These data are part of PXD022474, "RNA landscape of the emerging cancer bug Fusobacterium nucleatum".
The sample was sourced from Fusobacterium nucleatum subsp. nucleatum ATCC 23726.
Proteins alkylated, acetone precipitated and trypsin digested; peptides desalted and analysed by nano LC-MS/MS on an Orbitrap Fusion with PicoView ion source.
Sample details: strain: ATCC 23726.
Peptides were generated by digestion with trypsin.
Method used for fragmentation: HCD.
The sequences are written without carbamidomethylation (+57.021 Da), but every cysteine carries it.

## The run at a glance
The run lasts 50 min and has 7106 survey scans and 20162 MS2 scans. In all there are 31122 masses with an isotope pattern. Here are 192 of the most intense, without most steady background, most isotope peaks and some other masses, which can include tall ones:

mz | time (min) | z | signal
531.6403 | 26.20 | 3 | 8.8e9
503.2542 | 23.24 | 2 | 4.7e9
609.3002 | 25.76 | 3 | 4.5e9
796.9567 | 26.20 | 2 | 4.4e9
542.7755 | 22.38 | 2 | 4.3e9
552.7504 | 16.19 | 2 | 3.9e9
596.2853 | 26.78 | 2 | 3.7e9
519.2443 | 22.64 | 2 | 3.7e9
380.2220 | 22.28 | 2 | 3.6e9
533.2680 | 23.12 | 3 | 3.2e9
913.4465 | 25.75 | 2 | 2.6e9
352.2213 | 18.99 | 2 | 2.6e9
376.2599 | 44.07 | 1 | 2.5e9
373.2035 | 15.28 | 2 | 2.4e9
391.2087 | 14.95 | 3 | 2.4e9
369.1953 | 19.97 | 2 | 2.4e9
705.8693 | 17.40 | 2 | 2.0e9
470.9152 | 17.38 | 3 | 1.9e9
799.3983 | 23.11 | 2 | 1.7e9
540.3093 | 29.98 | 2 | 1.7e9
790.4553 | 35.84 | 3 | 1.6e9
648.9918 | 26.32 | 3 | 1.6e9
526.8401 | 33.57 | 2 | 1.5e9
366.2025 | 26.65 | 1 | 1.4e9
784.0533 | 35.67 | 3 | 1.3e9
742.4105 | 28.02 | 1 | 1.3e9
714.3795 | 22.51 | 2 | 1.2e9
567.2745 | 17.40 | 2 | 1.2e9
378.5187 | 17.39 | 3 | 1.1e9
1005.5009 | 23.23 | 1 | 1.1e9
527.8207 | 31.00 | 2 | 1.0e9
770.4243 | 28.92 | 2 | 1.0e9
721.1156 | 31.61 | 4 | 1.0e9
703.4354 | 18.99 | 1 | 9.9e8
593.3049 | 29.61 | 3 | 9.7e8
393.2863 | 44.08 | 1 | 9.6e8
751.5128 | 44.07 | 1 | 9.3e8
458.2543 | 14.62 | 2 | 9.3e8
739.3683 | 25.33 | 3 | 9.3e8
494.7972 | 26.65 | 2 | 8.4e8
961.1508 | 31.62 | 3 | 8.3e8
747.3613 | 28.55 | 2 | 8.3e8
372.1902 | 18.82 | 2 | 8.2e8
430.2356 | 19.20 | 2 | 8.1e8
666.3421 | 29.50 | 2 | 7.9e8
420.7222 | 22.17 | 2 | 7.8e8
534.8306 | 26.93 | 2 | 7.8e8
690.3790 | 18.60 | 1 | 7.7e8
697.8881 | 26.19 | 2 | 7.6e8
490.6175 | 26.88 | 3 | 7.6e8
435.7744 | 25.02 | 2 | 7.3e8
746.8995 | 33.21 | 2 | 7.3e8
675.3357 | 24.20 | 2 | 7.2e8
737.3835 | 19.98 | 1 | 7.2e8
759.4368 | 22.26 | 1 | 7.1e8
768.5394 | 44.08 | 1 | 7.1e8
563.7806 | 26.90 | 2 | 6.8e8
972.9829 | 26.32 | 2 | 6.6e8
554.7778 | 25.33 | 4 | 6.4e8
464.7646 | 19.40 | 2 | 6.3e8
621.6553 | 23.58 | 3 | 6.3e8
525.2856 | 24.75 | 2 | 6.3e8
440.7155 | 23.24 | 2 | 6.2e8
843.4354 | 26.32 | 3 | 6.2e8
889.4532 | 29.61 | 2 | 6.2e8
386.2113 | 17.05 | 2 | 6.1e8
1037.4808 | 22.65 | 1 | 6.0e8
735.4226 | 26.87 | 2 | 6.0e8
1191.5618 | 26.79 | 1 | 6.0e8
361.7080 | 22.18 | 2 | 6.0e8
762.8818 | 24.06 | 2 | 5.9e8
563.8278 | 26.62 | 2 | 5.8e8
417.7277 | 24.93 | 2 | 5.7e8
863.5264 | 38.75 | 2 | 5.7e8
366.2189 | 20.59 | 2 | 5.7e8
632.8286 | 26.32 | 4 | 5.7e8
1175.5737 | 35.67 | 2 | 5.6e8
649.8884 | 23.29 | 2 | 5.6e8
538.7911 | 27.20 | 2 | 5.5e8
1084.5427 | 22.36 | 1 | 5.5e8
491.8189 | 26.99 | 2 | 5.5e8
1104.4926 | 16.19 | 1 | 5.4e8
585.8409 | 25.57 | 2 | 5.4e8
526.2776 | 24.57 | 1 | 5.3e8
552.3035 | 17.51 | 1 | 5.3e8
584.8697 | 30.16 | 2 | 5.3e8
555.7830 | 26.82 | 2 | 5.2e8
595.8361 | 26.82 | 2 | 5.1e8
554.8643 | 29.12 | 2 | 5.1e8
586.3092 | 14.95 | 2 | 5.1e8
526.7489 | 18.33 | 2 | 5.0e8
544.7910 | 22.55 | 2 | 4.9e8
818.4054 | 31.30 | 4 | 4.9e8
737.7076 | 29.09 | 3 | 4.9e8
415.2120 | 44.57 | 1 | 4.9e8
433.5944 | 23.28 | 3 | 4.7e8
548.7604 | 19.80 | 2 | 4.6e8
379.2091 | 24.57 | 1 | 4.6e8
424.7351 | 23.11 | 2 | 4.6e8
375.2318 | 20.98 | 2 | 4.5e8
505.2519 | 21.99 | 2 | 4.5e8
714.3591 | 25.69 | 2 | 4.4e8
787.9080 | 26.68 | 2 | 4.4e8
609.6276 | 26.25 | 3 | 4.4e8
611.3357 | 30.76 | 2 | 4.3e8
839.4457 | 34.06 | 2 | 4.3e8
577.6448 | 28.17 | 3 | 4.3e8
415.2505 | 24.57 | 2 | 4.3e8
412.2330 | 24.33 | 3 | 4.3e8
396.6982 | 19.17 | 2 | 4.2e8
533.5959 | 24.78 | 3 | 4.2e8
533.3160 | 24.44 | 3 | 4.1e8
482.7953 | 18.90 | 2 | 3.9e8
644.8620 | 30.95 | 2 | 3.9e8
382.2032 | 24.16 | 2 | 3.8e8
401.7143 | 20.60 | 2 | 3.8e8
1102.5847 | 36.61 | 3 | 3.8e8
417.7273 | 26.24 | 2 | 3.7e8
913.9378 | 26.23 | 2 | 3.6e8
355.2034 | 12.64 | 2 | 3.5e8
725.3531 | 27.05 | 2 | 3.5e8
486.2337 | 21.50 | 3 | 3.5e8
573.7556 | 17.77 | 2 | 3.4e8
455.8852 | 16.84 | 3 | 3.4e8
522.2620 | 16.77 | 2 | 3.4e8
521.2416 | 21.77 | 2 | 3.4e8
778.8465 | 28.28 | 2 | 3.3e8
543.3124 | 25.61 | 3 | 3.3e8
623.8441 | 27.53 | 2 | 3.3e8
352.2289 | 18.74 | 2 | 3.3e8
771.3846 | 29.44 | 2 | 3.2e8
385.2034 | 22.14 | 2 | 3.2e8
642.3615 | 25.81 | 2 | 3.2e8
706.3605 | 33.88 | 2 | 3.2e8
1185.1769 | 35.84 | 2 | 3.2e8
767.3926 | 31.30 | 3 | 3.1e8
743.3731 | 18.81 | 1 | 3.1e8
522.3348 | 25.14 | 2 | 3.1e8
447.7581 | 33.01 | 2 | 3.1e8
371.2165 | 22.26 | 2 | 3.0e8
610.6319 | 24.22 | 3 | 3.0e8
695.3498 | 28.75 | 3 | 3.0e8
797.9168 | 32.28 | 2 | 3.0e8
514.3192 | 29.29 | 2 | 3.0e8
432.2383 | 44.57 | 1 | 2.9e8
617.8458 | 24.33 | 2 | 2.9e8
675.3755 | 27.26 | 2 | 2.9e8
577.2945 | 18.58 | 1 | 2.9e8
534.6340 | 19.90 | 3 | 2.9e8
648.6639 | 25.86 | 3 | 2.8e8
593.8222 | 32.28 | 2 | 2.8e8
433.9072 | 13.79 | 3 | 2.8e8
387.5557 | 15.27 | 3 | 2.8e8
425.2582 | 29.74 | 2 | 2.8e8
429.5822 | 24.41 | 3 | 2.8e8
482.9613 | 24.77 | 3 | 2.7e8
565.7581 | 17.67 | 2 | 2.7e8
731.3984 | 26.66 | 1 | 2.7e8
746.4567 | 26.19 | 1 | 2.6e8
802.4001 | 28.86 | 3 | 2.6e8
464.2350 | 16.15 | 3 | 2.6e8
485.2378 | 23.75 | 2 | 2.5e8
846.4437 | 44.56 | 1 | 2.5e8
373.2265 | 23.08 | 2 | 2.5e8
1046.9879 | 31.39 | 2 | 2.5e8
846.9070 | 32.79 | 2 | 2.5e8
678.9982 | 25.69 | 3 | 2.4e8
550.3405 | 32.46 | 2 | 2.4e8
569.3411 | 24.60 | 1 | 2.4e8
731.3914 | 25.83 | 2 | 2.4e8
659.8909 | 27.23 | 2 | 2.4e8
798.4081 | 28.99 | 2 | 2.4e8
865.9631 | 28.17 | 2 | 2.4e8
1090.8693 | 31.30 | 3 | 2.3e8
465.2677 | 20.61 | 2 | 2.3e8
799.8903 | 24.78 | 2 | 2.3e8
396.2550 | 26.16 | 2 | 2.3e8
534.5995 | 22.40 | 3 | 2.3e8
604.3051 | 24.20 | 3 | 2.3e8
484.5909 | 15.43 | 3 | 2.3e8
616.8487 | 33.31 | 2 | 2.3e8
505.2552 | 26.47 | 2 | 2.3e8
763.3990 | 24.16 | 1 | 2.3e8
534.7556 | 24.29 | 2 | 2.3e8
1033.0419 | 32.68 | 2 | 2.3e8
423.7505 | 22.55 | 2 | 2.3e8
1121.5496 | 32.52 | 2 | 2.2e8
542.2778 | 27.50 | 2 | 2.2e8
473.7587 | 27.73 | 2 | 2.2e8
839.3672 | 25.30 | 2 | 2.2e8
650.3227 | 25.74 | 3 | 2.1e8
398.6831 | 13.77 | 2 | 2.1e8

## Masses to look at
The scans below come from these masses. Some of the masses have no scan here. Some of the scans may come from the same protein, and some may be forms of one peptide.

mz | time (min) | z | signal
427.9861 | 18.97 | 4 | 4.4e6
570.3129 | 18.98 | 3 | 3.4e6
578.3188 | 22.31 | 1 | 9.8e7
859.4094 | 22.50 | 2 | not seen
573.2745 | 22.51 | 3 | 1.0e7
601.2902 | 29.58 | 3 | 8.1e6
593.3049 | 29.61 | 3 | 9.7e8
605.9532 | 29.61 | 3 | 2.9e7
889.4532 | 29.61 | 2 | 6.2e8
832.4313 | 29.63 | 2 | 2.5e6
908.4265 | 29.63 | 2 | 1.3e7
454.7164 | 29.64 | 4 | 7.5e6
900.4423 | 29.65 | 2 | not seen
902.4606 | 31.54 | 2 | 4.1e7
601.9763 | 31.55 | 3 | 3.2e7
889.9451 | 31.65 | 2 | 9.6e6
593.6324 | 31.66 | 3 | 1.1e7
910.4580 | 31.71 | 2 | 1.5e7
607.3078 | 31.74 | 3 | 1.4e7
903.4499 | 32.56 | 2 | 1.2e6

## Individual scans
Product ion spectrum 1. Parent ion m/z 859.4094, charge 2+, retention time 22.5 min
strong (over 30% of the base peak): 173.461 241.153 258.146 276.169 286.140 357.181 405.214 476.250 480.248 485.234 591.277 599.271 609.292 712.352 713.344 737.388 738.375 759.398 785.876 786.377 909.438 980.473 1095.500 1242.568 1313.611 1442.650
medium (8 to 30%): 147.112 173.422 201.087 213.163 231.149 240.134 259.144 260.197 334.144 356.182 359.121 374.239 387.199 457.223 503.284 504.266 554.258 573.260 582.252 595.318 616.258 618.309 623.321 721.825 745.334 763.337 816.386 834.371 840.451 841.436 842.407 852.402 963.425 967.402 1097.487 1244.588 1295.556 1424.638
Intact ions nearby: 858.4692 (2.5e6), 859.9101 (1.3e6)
Candidates:
1) FKEAFDAGDKEGFEK (firm)
Fragment annotation:
| m/z | ion |
|---|---|
| 147.112 | y1 +K |
| 480.248 | y4 +GFE |
| 609.292 | y5 +E |
| 737.388 | y6 +K |
| 852.402 | y7 +D |
| 909.438 | y8 +G |
| 980.473 | y9 +A |
| 1095.500 | y10 +D |
| 1242.568 | y11 +F |
| 1313.611 | y12 +A |
| 785.876 | y14²⁺ +KE |
| 276.169 | b2 +FK |
| 405.214 | b3 +E |
| 476.250 | b4 +A |
| 623.321 | b5 +F |
| 1442.650 | b13 |
| 721.825 | b13²⁺ |
| 258.146 | y2-H2O |
| 591.277 | y5-H2O |
| 259.144 | b2-NH3 |
| 387.199 | b3-H2O |
| 963.425 | b9-H2O |
| 1424.638 | b13-H2O |
| 201.087 | int(EA) |
| 359.121 | int(DAGD) |
| 786.377 | y14²⁺ M+1 |

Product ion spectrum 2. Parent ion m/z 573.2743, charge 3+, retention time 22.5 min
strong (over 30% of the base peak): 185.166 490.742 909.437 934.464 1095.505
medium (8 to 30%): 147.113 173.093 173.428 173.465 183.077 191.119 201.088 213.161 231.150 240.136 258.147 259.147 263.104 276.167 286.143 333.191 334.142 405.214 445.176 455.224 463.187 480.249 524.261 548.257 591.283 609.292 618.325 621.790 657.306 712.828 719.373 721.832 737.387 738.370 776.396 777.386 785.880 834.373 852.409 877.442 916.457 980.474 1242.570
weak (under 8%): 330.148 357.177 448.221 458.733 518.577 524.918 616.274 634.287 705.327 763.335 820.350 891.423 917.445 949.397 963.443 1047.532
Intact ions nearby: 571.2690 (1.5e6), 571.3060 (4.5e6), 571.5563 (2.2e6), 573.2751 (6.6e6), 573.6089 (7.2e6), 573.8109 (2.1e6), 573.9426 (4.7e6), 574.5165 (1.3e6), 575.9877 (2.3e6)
Same neutral mass as scan 1, in a different charge state and at about the same time. Shared peaks include that scan's y5, y6, y7, y8, y9, y10, y11 and y14²⁺.
Candidates:
1) FKEAFDAGDKEGFEK (firm)
Fragment annotation:
| m/z | ion |
|---|---|
| 147.113 | y1 +K |
| 480.249 | y4 +GFE |
| 609.292 | y5 +E |
| 737.387 | y6 +K |
| 852.409 | y7 +D |
| 909.437 | y8 +G |
| 455.224 | y8²⁺ |
| 980.474 | y9 +A |
| 490.742 | y9²⁺ |
| 1095.505 | y10 +D |
| 548.257 | y10²⁺ |
| 1242.570 | y11 +F |
| 621.790 | y11²⁺ |
| 657.306 | y12²⁺ +A |
| 785.880 | y14²⁺ +KE |
| 276.167 | b2 +FK |
| 405.214 | b3 +E |
| 721.832 | b13²⁺ |
| 258.147 | y2-H2O |
| 591.283 | y5-H2O |
| 719.373 | y6-H2O |
| 891.423 | y8-H2O |
| 963.443 | y9-NH3 |
| 259.147 | b2-NH3 |
| 712.828 | b13-H2O²⁺ |
| 173.093 | int(EA-CO) |
| 183.077 | int(EA-H2O) |
| 201.088 | int(EA) |
| 263.104 | int(FD) |
| 334.142 | int(AFD) |
| 463.187 | int(EAFD) |
Apparently also in the isolation window: VIGTGTGLDSAR, 2+, precursor 573.81. Ions: b2 213.161, y3 333.191, y4 448.221, y6 618.325, y8 776.396, y9 877.442, y10 934.464

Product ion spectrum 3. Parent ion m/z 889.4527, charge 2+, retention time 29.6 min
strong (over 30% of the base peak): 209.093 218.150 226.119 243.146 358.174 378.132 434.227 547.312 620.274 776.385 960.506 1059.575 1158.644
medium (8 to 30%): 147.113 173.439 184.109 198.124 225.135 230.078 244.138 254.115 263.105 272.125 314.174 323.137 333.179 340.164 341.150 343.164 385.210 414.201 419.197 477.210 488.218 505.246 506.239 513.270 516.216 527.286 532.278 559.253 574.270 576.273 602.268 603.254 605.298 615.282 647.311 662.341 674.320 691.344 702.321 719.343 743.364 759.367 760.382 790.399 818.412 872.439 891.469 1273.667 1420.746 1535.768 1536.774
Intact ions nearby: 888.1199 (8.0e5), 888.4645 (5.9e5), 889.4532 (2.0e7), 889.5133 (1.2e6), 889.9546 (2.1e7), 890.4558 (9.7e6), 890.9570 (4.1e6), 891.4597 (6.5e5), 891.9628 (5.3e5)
Candidates:
1) NKDFDVVAINDLTDAK (firm)
Fragment annotation:
| m/z | ion |
|---|---|
| 147.113 | y1 +K |
| 218.150 | y2 +A |
| 333.179 | y3 +D |
| 434.227 | y4 +T |
| 547.312 | y5 +L |
| 662.341 | y6 +D |
| 776.385 | y7 +N |
| 960.506 | y9 +AI |
| 1059.575 | y10 +V |
| 1158.644 | y11 +V |
| 1273.667 | y12 +D |
| 1420.746 | y13 +F |
| 1535.768 | y14 +D |
| 243.146 | b2 +NK |
| 358.174 | b3 +D |
| 505.246 | b4 +F |
| 620.274 | b5 +D |
| 719.343 | b6 +V |
| 818.412 | b7 +V |
| 759.367 | y7-NH3 |
| 872.439 | y8-NH3 |
| 225.135 | b2-H2O |
| 226.119 | b2-NH3 |
| 340.164 | b3-H2O |
| 341.150 | b3-NH3 |
| 488.218 | b4-NH3 |
| 602.268 | b5-H2O |
| 603.254 | b5-NH3 |
| 702.321 | b6-NH3 |
| 691.344 | a6 |
| 230.078 | int(ND) |
| 263.105 | int(DF) |
| 314.174 | int(DVV) |
| 343.164 | int(IND) |
| 378.132 | int(DFD) |
| 385.210 | int(DVVA) |
| 414.201 | int(AIND) |
| 1536.774 | y14 M+1 |

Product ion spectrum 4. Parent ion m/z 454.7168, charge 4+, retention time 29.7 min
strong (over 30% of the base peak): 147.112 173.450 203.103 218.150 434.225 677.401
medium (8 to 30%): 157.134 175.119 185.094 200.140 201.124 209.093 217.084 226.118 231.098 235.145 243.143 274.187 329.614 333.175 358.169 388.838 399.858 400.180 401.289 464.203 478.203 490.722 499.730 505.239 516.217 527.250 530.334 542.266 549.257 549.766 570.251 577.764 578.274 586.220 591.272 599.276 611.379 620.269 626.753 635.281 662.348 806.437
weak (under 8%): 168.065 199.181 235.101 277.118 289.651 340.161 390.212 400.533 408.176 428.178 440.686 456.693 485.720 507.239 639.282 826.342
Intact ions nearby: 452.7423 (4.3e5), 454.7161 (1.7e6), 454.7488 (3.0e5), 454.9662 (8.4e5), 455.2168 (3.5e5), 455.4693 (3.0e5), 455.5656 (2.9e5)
Candidates: not identified

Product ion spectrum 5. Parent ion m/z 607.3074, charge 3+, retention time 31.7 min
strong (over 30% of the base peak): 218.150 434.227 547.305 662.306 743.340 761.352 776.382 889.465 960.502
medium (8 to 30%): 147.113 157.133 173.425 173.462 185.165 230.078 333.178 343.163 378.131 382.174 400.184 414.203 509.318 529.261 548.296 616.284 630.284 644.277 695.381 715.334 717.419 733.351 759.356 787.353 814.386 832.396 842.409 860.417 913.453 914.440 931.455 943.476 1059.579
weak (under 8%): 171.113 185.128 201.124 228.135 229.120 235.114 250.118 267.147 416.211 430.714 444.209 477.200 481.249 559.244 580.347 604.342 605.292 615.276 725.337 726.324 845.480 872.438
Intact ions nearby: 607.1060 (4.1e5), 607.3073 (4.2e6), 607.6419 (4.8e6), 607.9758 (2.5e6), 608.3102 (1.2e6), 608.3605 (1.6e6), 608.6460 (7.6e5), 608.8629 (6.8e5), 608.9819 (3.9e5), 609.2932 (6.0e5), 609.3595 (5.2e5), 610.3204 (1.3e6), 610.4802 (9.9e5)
Relative to scan 3, the neutral mass is about 42.01 Da heavier. The peaks in common include that scan's y1, y2, y3, y4, y5, y7, y9 and y10. Moved by the same mass: scan 3's b3 to 400.184, b6 to 761.352, b7 to 860.417.
Candidates:
1) (+42.01)-NKDFDVVAINDLTDAK (good)
Fragment annotation:
| m/z | ion |
|---|---|
| 147.113 | y1 +K |
| 218.150 | y2 +A |
| 333.178 | y3 +D |
| 434.227 | y4 +T |
| 547.305 | y5 +L |
| 776.382 | y7 +ND |
| 889.465 | y8 +I |
| 960.502 | y9 +A |
| 1059.579 | y10 +V |
| 400.184 | b3 +(+42.01)-NKD |
| 761.352 | b6 +FDV |
| 860.417 | b7 +V |
| 430.714 | b7²⁺ |
| 931.455 | b8 +A |
| 201.124 | y2-NH3 |
| 416.211 | y4-H2O |
| 759.356 | y7-NH3 |
| 872.438 | y8-NH3 |
| 943.476 | y9-NH3 |
| 267.147 | b2-H2O |
| 382.174 | b3-H2O |
| 644.277 | b5-H2O |
| 743.340 | b6-H2O |
| 842.409 | b7-H2O |
| 913.453 | b8-H2O |
| 914.440 | b8-NH3 |
| 733.351 | a6 |
| 157.133 | int(AI-CO) |
| 171.113 | int(VA) |
| 185.128 | int(AI) |
| 228.135 | int(IN) |
| 229.120 | int(DL) |
| 230.078 | int(ND) |
| 343.163 | int(IND) |
| 378.131 | int(DFD) |
| 444.209 | int(NDLT) |
| 477.200 | int(DFDV) |

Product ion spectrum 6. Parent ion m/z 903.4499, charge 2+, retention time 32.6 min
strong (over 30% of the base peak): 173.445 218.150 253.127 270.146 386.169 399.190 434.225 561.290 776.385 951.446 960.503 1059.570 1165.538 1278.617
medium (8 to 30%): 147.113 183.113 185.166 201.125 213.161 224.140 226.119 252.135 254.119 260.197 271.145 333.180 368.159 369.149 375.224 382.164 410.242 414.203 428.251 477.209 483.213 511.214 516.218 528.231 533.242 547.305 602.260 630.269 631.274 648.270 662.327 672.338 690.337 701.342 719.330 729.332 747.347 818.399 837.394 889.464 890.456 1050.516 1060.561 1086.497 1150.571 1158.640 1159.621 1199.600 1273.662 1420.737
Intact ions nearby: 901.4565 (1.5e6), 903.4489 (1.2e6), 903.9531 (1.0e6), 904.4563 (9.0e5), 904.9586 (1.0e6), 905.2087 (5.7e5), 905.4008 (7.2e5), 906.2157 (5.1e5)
Compared with scan 3, this peptide measures about 27.99 Da heavier. Recurring here: that scan's y4, y5, y7, y9, y10, y11, y12 and y13. Shifted by that mass: scan 3's b2 to 271.145, b3 to 386.169, b4 to 533.242, b5 to 648.270.
Candidates:
1) NK(+27.99)DFDVVAINDLTDAK (fair)
2) (+27.99)-NKDFDVVAINDLTDAK (speculative)
The fragments leave the site open.
Fragment annotation (top candidate):
| m/z | ion |
|---|---|
| 147.113 | y1 +K |
| 218.150 | y2 +A |
| 333.180 | y3 +D |
| 434.225 | y4 +T |
| 547.305 | y5 +L |
| 776.385 | y7 +ND |
| 889.464 | y8 +I |
| 960.503 | y9 +A |
| 1059.570 | y10 +V |
| 1158.640 | y11 +V |
| 1273.662 | y12 +D |
| 1420.737 | y13 +F |
| 271.145 | b2 +NK(+27.99) |
| 386.169 | b3 +D |
| 533.242 | b4 +F |
| 648.270 | b5 +D |
| 201.125 | y2-NH3 |
| 253.127 | b2-H2O |
| 368.159 | b3-H2O |
| 729.332 | b6-H2O |

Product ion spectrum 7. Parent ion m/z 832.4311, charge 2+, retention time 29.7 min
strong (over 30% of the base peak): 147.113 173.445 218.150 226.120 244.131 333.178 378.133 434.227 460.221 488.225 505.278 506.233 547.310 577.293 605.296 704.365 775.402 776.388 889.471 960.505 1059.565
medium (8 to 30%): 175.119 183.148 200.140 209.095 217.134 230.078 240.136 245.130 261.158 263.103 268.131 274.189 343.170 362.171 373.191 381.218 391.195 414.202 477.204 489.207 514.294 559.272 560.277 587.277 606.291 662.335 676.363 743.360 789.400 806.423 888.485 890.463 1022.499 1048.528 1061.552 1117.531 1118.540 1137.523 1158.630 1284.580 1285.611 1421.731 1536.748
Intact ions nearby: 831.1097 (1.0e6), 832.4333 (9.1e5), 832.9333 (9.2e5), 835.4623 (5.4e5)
Against scan 3, the neutral mass is about 114.04 Da lighter. The two peak together, so the shorter may have broken off the longer in the ion source. Recurring here: that scan's y3, y4, y5, y6, y7, y9, y10 and y11. Shifted by that mass: scan 3's b3 to 244.131 (b2 here), b4 to 391.195 (b3 here), b5 to 506.233 (b4 here), b6 to 605.296 (b5 here), b7 to 704.365 (b6 here).
Candidates:
1) KDFDVVAINDLTDAK (firm)
Fragment annotation:
| m/z | ion |
|---|---|
| 147.113 | y1 +K |
| 218.150 | y2 +A |
| 333.178 | y3 +D |
| 434.227 | y4 +T |
| 547.310 | y5 +L |
| 662.335 | y6 +D |
| 776.388 | y7 +N |
| 889.471 | y8 +I |
| 960.505 | y9 +A |
| 1059.565 | y10 +V |
| 1158.630 | y11 +V |
| 244.131 | b2 +KD |
| 391.195 | b3 +F |
| 506.233 | b4 +D |
| 605.296 | b5 +V |
| 704.365 | b6 +V |
| 775.402 | b7 +A |
| 888.485 | b8 +I |
| 1117.531 | b10 +ND |
| 559.272 | b10²⁺ |
| 200.140 | y2-H2O |
| 226.120 | b2-H2O |
| 373.191 | b3-H2O |
| 489.207 | b4-NH3 |
| 587.277 | b5-H2O |
| 230.078 | int(ND) |
| 263.103 | int(DF) |
| 362.171 | int(FDV) |
| 378.133 | int(DFD) |
| 414.202 | int(AIND) |
| 1118.540 | b10 M+1 |

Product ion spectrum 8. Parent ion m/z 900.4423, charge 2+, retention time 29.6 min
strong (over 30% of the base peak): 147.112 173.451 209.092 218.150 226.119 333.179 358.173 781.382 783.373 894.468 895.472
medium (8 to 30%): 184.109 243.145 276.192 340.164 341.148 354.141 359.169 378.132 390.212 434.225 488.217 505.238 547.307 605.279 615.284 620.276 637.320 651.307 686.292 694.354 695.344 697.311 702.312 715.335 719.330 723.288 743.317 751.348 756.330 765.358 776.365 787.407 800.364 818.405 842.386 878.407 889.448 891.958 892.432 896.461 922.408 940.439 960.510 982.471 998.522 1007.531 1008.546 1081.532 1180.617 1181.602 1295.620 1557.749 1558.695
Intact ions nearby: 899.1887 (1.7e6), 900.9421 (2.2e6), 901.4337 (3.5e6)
Against scan 3, this peptide measures about 21.98 Da heavier. The peaks in common include scan 3's b5, b6, b7, y1, y2, y3, y4 and y5. Moved by the same mass: that scan's y9 to 982.471, y10 to 1081.532, y11 to 1180.617, y12 to 1295.620, y14 to 1557.749.
Candidates:
1) NKDFDVVAINDLTDAK and a sodium ion in place of a proton (+21.982 Da), position not fixed by the fragments (good)
Fragment annotation:
| m/z | ion |
|---|---|
| 147.112 | y1 +K |
| 218.150 | y2 +A |
| 333.179 | y3 +D |
| 434.225 | y4 +T |
| 547.307 | y5 +L |
| 982.471 | y9 |
| 1081.532 | y10 +V |
| 1180.617 | y11 +V |
| 1295.620 | y12 +D |
| 1557.749 | y14 +DF |
| 243.145 | b2 +NK |
| 358.173 | b3 +D |
| 505.238 | b4 +F |
| 620.276 | b5 +D |
| 719.330 | b6 +V |
| 818.405 | b7 +V |
| 889.448 | b8 +A |
| 226.119 | b2-NH3 |
| 340.164 | b3-H2O |
| 341.148 | b3-NH3 |
| 488.217 | b4-NH3 |
| 702.312 | b6-NH3 |
| 783.373 | b14-NH3²⁺ |
| 378.132 | int(DFD) |

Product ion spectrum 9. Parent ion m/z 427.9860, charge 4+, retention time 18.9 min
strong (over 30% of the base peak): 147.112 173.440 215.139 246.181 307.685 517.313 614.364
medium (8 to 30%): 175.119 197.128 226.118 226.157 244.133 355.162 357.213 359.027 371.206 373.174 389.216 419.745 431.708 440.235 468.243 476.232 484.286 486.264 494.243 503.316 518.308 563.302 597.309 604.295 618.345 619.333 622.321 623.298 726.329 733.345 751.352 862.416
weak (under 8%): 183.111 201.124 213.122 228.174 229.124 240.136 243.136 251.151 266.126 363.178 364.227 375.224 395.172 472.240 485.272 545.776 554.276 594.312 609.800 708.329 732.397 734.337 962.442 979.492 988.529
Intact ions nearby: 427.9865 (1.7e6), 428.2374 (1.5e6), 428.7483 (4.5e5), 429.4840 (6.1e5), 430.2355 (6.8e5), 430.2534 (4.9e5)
Candidates:
1) VKENLHQEIDKEVK (firm)
Fragment annotation:
| m/z | ion |
|---|---|
| 147.112 | y1 +K |
| 246.181 | y2 +V |
| 375.224 | y3 +E |
| 503.316 | y4 +K |
| 618.345 | y5 +D |
| 988.529 | y8 +QEI |
| 563.302 | y9²⁺ +H |
| 228.174 | b2 +VK |
| 357.213 | b3 +E |

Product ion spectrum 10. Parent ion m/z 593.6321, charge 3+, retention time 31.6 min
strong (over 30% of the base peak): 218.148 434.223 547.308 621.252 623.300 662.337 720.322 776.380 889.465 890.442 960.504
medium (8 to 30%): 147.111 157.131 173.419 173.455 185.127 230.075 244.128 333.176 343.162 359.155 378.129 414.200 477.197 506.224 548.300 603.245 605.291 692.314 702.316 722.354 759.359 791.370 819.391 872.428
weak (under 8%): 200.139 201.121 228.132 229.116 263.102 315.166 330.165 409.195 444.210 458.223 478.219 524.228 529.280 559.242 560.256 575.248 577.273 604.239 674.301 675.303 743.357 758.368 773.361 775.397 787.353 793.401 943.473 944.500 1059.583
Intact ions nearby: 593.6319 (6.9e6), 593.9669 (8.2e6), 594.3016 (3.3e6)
Compared with scan 3, the neutral mass is about 0.98 Da heavier. Shared peaks include scan 3's y2, y3, y4, y5, y6, y7, y9 and y10. Shifted by that mass: scan 3's b2 to 244.128, b3 to 359.155, b4 to 506.224, b5 to 621.252, b6 to 720.322.
Candidates:
1) N(+0.98)KDFDVVAINDLTDAK (good)
Fragment annotation:
| m/z | ion |
|---|---|
| 147.111 | y1 +K |
| 218.148 | y2 +A |
| 333.176 | y3 +D |
| 434.223 | y4 +T |
| 547.308 | y5 +L |
| 662.337 | y6 +D |
| 776.380 | y7 +N |
| 889.465 | y8 +I |
| 960.504 | y9 +A |
| 1059.583 | y10 +V |
| 244.128 | b2 +N(+0.98)K |
| 359.155 | b3 +D |
| 506.224 | b4 +F |
| 621.252 | b5 +D |
| 720.322 | b6 +V |
| 819.391 | b7 +V |
| 890.442 | b8 +A |
| 200.139 | y2-H2O |
| 201.121 | y2-NH3 |
| 315.166 | y3-H2O |
| 758.368 | y7-H2O |
| 759.359 | y7-NH3 |
| 943.473 | y9-NH3 |
| 603.245 | b5-H2O |
| 702.316 | b6-H2O |
| 872.428 | b8-H2O |
| 229.116 | int(DL) |
| 230.075 | int(ND) |
| 263.102 | int(DF) |
| 330.165 | int(DLT) |
| 343.162 | int(IND) |
| 378.129 | int(DFD) |
| 414.200 | int(AIND) |
| 444.210 | int(NDLT) |
| 477.197 | int(DFDV) |

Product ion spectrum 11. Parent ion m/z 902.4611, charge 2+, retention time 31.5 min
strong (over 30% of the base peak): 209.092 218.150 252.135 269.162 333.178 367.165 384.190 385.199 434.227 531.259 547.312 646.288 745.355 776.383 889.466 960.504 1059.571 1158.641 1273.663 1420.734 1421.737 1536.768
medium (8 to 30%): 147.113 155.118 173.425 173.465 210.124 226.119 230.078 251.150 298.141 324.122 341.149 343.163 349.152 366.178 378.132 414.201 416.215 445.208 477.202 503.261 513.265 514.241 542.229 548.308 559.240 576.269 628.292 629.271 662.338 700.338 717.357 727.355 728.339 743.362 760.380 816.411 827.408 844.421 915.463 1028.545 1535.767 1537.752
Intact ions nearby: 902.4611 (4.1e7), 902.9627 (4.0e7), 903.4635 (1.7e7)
Relative to scan 3, the neutral mass is about 26.02 Da heavier. Shared peaks include that scan's y6, y7, y9, y10, y11, y12, y13 and y14. Moved by the same mass: scan 3's b2 to 269.162, b3 to 384.190, b4 to 531.259, b5 to 646.288, b6 to 745.355.
Candidates:
1) (+26.02)-NKDFDVVAINDLTDAK (good)
Fragment annotation:
| m/z | ion |
|---|---|
| 147.113 | y1 +K |
| 218.150 | y2 +A |
| 333.178 | y3 +D |
| 434.227 | y4 +T |
| 547.312 | y5 +L |
| 662.338 | y6 +D |
| 776.383 | y7 +N |
| 889.466 | y8 +I |
| 960.504 | y9 +A |
| 1059.571 | y10 +V |
| 1158.641 | y11 +V |
| 1273.663 | y12 +D |
| 1420.734 | y13 +F |
| 1535.767 | y14 +D |
| 269.162 | b2 +(+26.02)-NK |
| 384.190 | b3 +D |
| 531.259 | b4 +F |
| 646.288 | b5 +D |
| 745.355 | b6 +V |
| 844.421 | b7 +V |
| 915.463 | b8 +A |
| 1028.545 | b9 +I |
| 416.215 | y4-H2O |
| 251.150 | b2-H2O |
| 252.135 | b2-NH3 |
| 366.178 | b3-H2O |
| 367.165 | b3-NH3 |
| 503.261 | a4 |
| 717.357 | a6 |
| 230.078 | int(ND) |
| 343.163 | int(IND) |
| 378.132 | int(DFD) |
| 414.201 | int(AIND) |
| 477.202 | int(DFDV) |
| 1421.737 | y13 M+1 |
| 1536.768 | y14 M+1 |

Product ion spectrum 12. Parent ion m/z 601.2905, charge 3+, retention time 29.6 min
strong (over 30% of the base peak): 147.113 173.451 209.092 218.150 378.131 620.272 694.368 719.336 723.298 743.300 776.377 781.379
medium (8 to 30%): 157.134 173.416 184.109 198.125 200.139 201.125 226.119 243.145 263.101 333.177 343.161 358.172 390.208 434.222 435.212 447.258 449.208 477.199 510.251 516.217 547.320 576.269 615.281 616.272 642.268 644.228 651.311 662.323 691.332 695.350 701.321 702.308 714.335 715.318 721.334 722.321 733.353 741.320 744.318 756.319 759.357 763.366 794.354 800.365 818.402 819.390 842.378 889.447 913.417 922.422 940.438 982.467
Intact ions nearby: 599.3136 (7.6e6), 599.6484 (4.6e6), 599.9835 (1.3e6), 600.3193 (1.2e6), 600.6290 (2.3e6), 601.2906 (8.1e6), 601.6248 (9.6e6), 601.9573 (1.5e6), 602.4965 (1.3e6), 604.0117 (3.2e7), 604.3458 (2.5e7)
Compared with scan 3, the neutral mass is about 23.96 Da heavier. The peaks in common include that scan's b2, y1, y2, y3, y4 and y7. Moved by the same mass: that scan's b5 to 644.228, b6 to 743.300, b7 to 842.378.
Candidates:
1) NKDFDVVAINDLTDAK, carrying an aluminium ion in place of three protons (+23.958 Da) at an undetermined site (good)
Fragment annotation:
| m/z | ion |
|---|---|
| 147.113 | y1 +K |
| 218.150 | y2 +A |
| 333.177 | y3 +D |
| 434.222 | y4 +T |
| 662.323 | y6 +DL |
| 776.377 | y7 +N |
| 889.447 | y8 +I |
| 243.145 | b2 +NK |
| 644.228 | b5 +D(+23.96)FD |
| 743.300 | b6 +V |
| 842.378 | b7 +V |
| 913.417 | b8 +A |
| 200.139 | y2-H2O |
| 201.125 | y2-NH3 |
| 759.357 | y7-NH3 |
| 226.119 | b2-NH3 |
| 343.161 | int(IND) |

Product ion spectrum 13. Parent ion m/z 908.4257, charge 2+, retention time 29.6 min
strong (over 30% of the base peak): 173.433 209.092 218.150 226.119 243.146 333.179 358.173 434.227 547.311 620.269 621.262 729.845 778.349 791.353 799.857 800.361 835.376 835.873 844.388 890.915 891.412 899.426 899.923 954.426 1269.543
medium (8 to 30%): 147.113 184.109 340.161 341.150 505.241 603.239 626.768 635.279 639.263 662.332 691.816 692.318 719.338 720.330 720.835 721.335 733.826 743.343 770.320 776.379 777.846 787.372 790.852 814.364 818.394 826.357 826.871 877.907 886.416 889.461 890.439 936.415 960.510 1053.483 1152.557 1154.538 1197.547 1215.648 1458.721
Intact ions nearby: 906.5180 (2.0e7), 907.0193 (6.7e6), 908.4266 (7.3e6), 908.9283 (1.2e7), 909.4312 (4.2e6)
Candidates: none found

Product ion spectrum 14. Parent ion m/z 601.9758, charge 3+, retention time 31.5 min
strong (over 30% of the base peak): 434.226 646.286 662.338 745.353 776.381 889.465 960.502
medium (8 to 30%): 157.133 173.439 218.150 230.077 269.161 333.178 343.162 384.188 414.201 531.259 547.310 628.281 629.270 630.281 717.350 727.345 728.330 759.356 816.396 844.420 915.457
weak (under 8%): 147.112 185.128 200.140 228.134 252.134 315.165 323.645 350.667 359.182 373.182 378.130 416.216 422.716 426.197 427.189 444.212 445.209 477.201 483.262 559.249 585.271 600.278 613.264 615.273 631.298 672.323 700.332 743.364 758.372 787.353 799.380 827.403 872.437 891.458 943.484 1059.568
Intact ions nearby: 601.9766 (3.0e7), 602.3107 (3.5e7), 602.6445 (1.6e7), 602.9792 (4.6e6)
Same neutral mass as scan 11, in a different charge state and at about the same time. Shared peaks include that scan's y3, y4, y5, y6, y7, y8, y9 and y10.
Candidates:
1) (+26.02)-NKDFDVVAINDLTDAK (good)
Fragment annotation:
| m/z | ion |
|---|---|
| 147.112 | y1 +K |
| 218.150 | y2 +A |
| 333.178 | y3 +D |
| 434.226 | y4 +T |
| 547.310 | y5 +L |
| 662.338 | y6 +D |
| 776.381 | y7 +N |
| 889.465 | y8 +I |
| 960.502 | y9 +A |
| 1059.568 | y10 +V |
| 269.161 | b2 +(+26.02)-NK |
| 384.188 | b3 +D |
| 531.259 | b4 +F |
| 646.286 | b5 +D |
| 323.645 | b5²⁺ |
| 745.353 | b6 +V |
| 373.182 | b6²⁺ |
| 844.420 | b7 +V |
| 422.716 | b7²⁺ |
| 915.457 | b8 +A |
| 200.140 | y2-H2O |
| 315.165 | y3-H2O |
| 416.216 | y4-H2O |
| 758.372 | y7-H2O |
| 759.356 | y7-NH3 |
| 872.437 | y8-NH3 |
| 943.484 | y9-NH3 |
| 252.134 | b2-NH3 |
| 628.281 | b5-H2O |
| 727.345 | b6-H2O |
| 728.330 | b6-NH3 |
| 827.403 | b7-NH3 |
| 414.201 | b7-NH3²⁺ |
| 157.133 | int(AI-CO) |
| 185.128 | int(AI) |
| 228.134 | int(IN) |
| 230.077 | int(ND) |
| 343.162 | int(IND) |
| 378.130 | int(DFD) |
| 444.212 | int(NDLT) |
| 477.201 | int(DFDV) |

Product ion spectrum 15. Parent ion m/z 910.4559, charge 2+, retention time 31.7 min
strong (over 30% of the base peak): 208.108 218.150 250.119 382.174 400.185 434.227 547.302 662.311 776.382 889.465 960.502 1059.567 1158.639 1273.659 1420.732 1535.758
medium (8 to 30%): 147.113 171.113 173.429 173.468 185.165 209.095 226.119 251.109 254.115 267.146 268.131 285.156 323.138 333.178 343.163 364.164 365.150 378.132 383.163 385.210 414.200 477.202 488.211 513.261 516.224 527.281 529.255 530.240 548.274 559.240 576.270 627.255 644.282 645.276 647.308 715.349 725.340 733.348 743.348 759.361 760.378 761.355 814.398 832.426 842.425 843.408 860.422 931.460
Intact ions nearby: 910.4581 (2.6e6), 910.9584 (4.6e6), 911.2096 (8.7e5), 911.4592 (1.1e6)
The same neutral mass as scan 5, in a different charge state and at about the same time. Shared peaks include scan 5's y2, y3, y4, y5, y7, y8, y9 and y10.
Candidates:
1) (+42.01)-NKDFDVVAINDLTDAK (good)
2) NK(+42.01)DFDVVAINDLTDAK (speculative)
The fragments leave the site open.
Fragment annotation (top candidate):
| m/z | ion |
|---|---|
| 147.113 | y1 +K |
| 218.150 | y2 +A |
| 333.178 | y3 +D |
| 434.227 | y4 +T |
| 547.302 | y5 +L |
| 776.382 | y7 +ND |
| 889.465 | y8 +I |
| 960.502 | y9 +A |
| 1059.567 | y10 +V |
| 1158.639 | y11 +V |
| 1273.659 | y12 +D |
| 1420.732 | y13 +F |
| 1535.758 | y14 +D |
| 832.426 | y15²⁺ +K |
| 285.156 | b2 +(+42.01)-NK |
| 400.185 | b3 +D |
| 761.355 | b6 +FDV |
| 860.422 | b7 +V |
| 931.460 | b8 +A |
| 759.361 | y7-NH3 |
| 267.146 | b2-H2O |
| 268.131 | b2-NH3 |
| 382.174 | b3-H2O |
| 383.163 | b3-NH3 |
| 743.348 | b6-H2O |
| 733.348 | a6 |
| 171.113 | int(VA) |
| 343.163 | int(IND) |
| 378.132 | int(DFD) |
| 385.210 | int(DVVA) |
| 414.200 | int(AIND) |
| 477.202 | int(DFDV) |

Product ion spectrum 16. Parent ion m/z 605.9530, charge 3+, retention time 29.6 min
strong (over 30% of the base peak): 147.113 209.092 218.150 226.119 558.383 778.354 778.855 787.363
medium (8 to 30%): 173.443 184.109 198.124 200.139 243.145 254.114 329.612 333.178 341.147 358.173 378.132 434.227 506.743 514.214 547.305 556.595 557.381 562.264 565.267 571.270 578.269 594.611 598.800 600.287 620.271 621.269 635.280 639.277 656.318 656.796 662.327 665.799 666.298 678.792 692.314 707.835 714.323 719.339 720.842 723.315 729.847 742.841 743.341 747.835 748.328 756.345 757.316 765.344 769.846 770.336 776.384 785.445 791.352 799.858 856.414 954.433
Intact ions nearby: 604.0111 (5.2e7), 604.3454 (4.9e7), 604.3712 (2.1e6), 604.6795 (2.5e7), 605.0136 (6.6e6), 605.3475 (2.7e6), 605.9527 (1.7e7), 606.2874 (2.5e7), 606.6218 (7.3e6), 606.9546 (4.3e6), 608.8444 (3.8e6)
Candidates: no confident match

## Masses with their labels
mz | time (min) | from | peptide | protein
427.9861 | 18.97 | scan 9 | VKENLHQEIDKEVK | rnfB
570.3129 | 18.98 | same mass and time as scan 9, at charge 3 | VKENLHQEIDKEVK | rnfB
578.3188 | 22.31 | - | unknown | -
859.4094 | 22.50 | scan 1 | FKEAFDAGDKEGFEK | rnfB
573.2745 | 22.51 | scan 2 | FKEAFDAGDKEGFEK | rnfB
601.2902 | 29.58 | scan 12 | NKDFDVVAINDLTDAK plus an aluminium ion in place of three protons (+23.958 Da), site not determined | gap
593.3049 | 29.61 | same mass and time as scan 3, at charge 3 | NKDFDVVAINDLTDAK | gap
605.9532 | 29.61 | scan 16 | unknown | -
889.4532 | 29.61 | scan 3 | NKDFDVVAINDLTDAK | gap
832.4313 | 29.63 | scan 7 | KDFDVVAINDLTDAK | gap
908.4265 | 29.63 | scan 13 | unknown | -
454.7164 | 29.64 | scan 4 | unknown | -
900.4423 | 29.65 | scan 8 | NKDFDVVAINDLTDAK + a sodium ion in place of a proton (+21.982 Da) (site open) | gap
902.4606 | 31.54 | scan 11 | (+26.02)-NKDFDVVAINDLTDAK | gap
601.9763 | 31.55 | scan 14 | (+26.02)-NKDFDVVAINDLTDAK | gap
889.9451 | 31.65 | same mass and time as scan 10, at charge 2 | N(+0.98)KDFDVVAINDLTDAK | gap
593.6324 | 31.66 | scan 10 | N(+0.98)KDFDVVAINDLTDAK | gap
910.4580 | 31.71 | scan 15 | (+42.01)-NKDFDVVAINDLTDAK (site uncertain) | gap
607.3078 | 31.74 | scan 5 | (+42.01)-NKDFDVVAINDLTDAK | gap
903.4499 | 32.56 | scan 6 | NK(+27.99)DFDVVAINDLTDAK (site uncertain) | gap

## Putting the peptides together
- Scans 1, 2 and 9: 2 peptides of Ion-translocating oxidoreductase complex subunit B (rnfB, D5RF75). These scans cover residues 137-151 and 372-385 of its 385 residues.
- Scans 3, 5, 6, 7, 8, 10, 11, 12, 14 and 15: 2 peptides of Glyceraldehyde-3-phosphate dehydrogenase (gap, D5RAR0). These scans cover residues 24-39 of its 335 residues.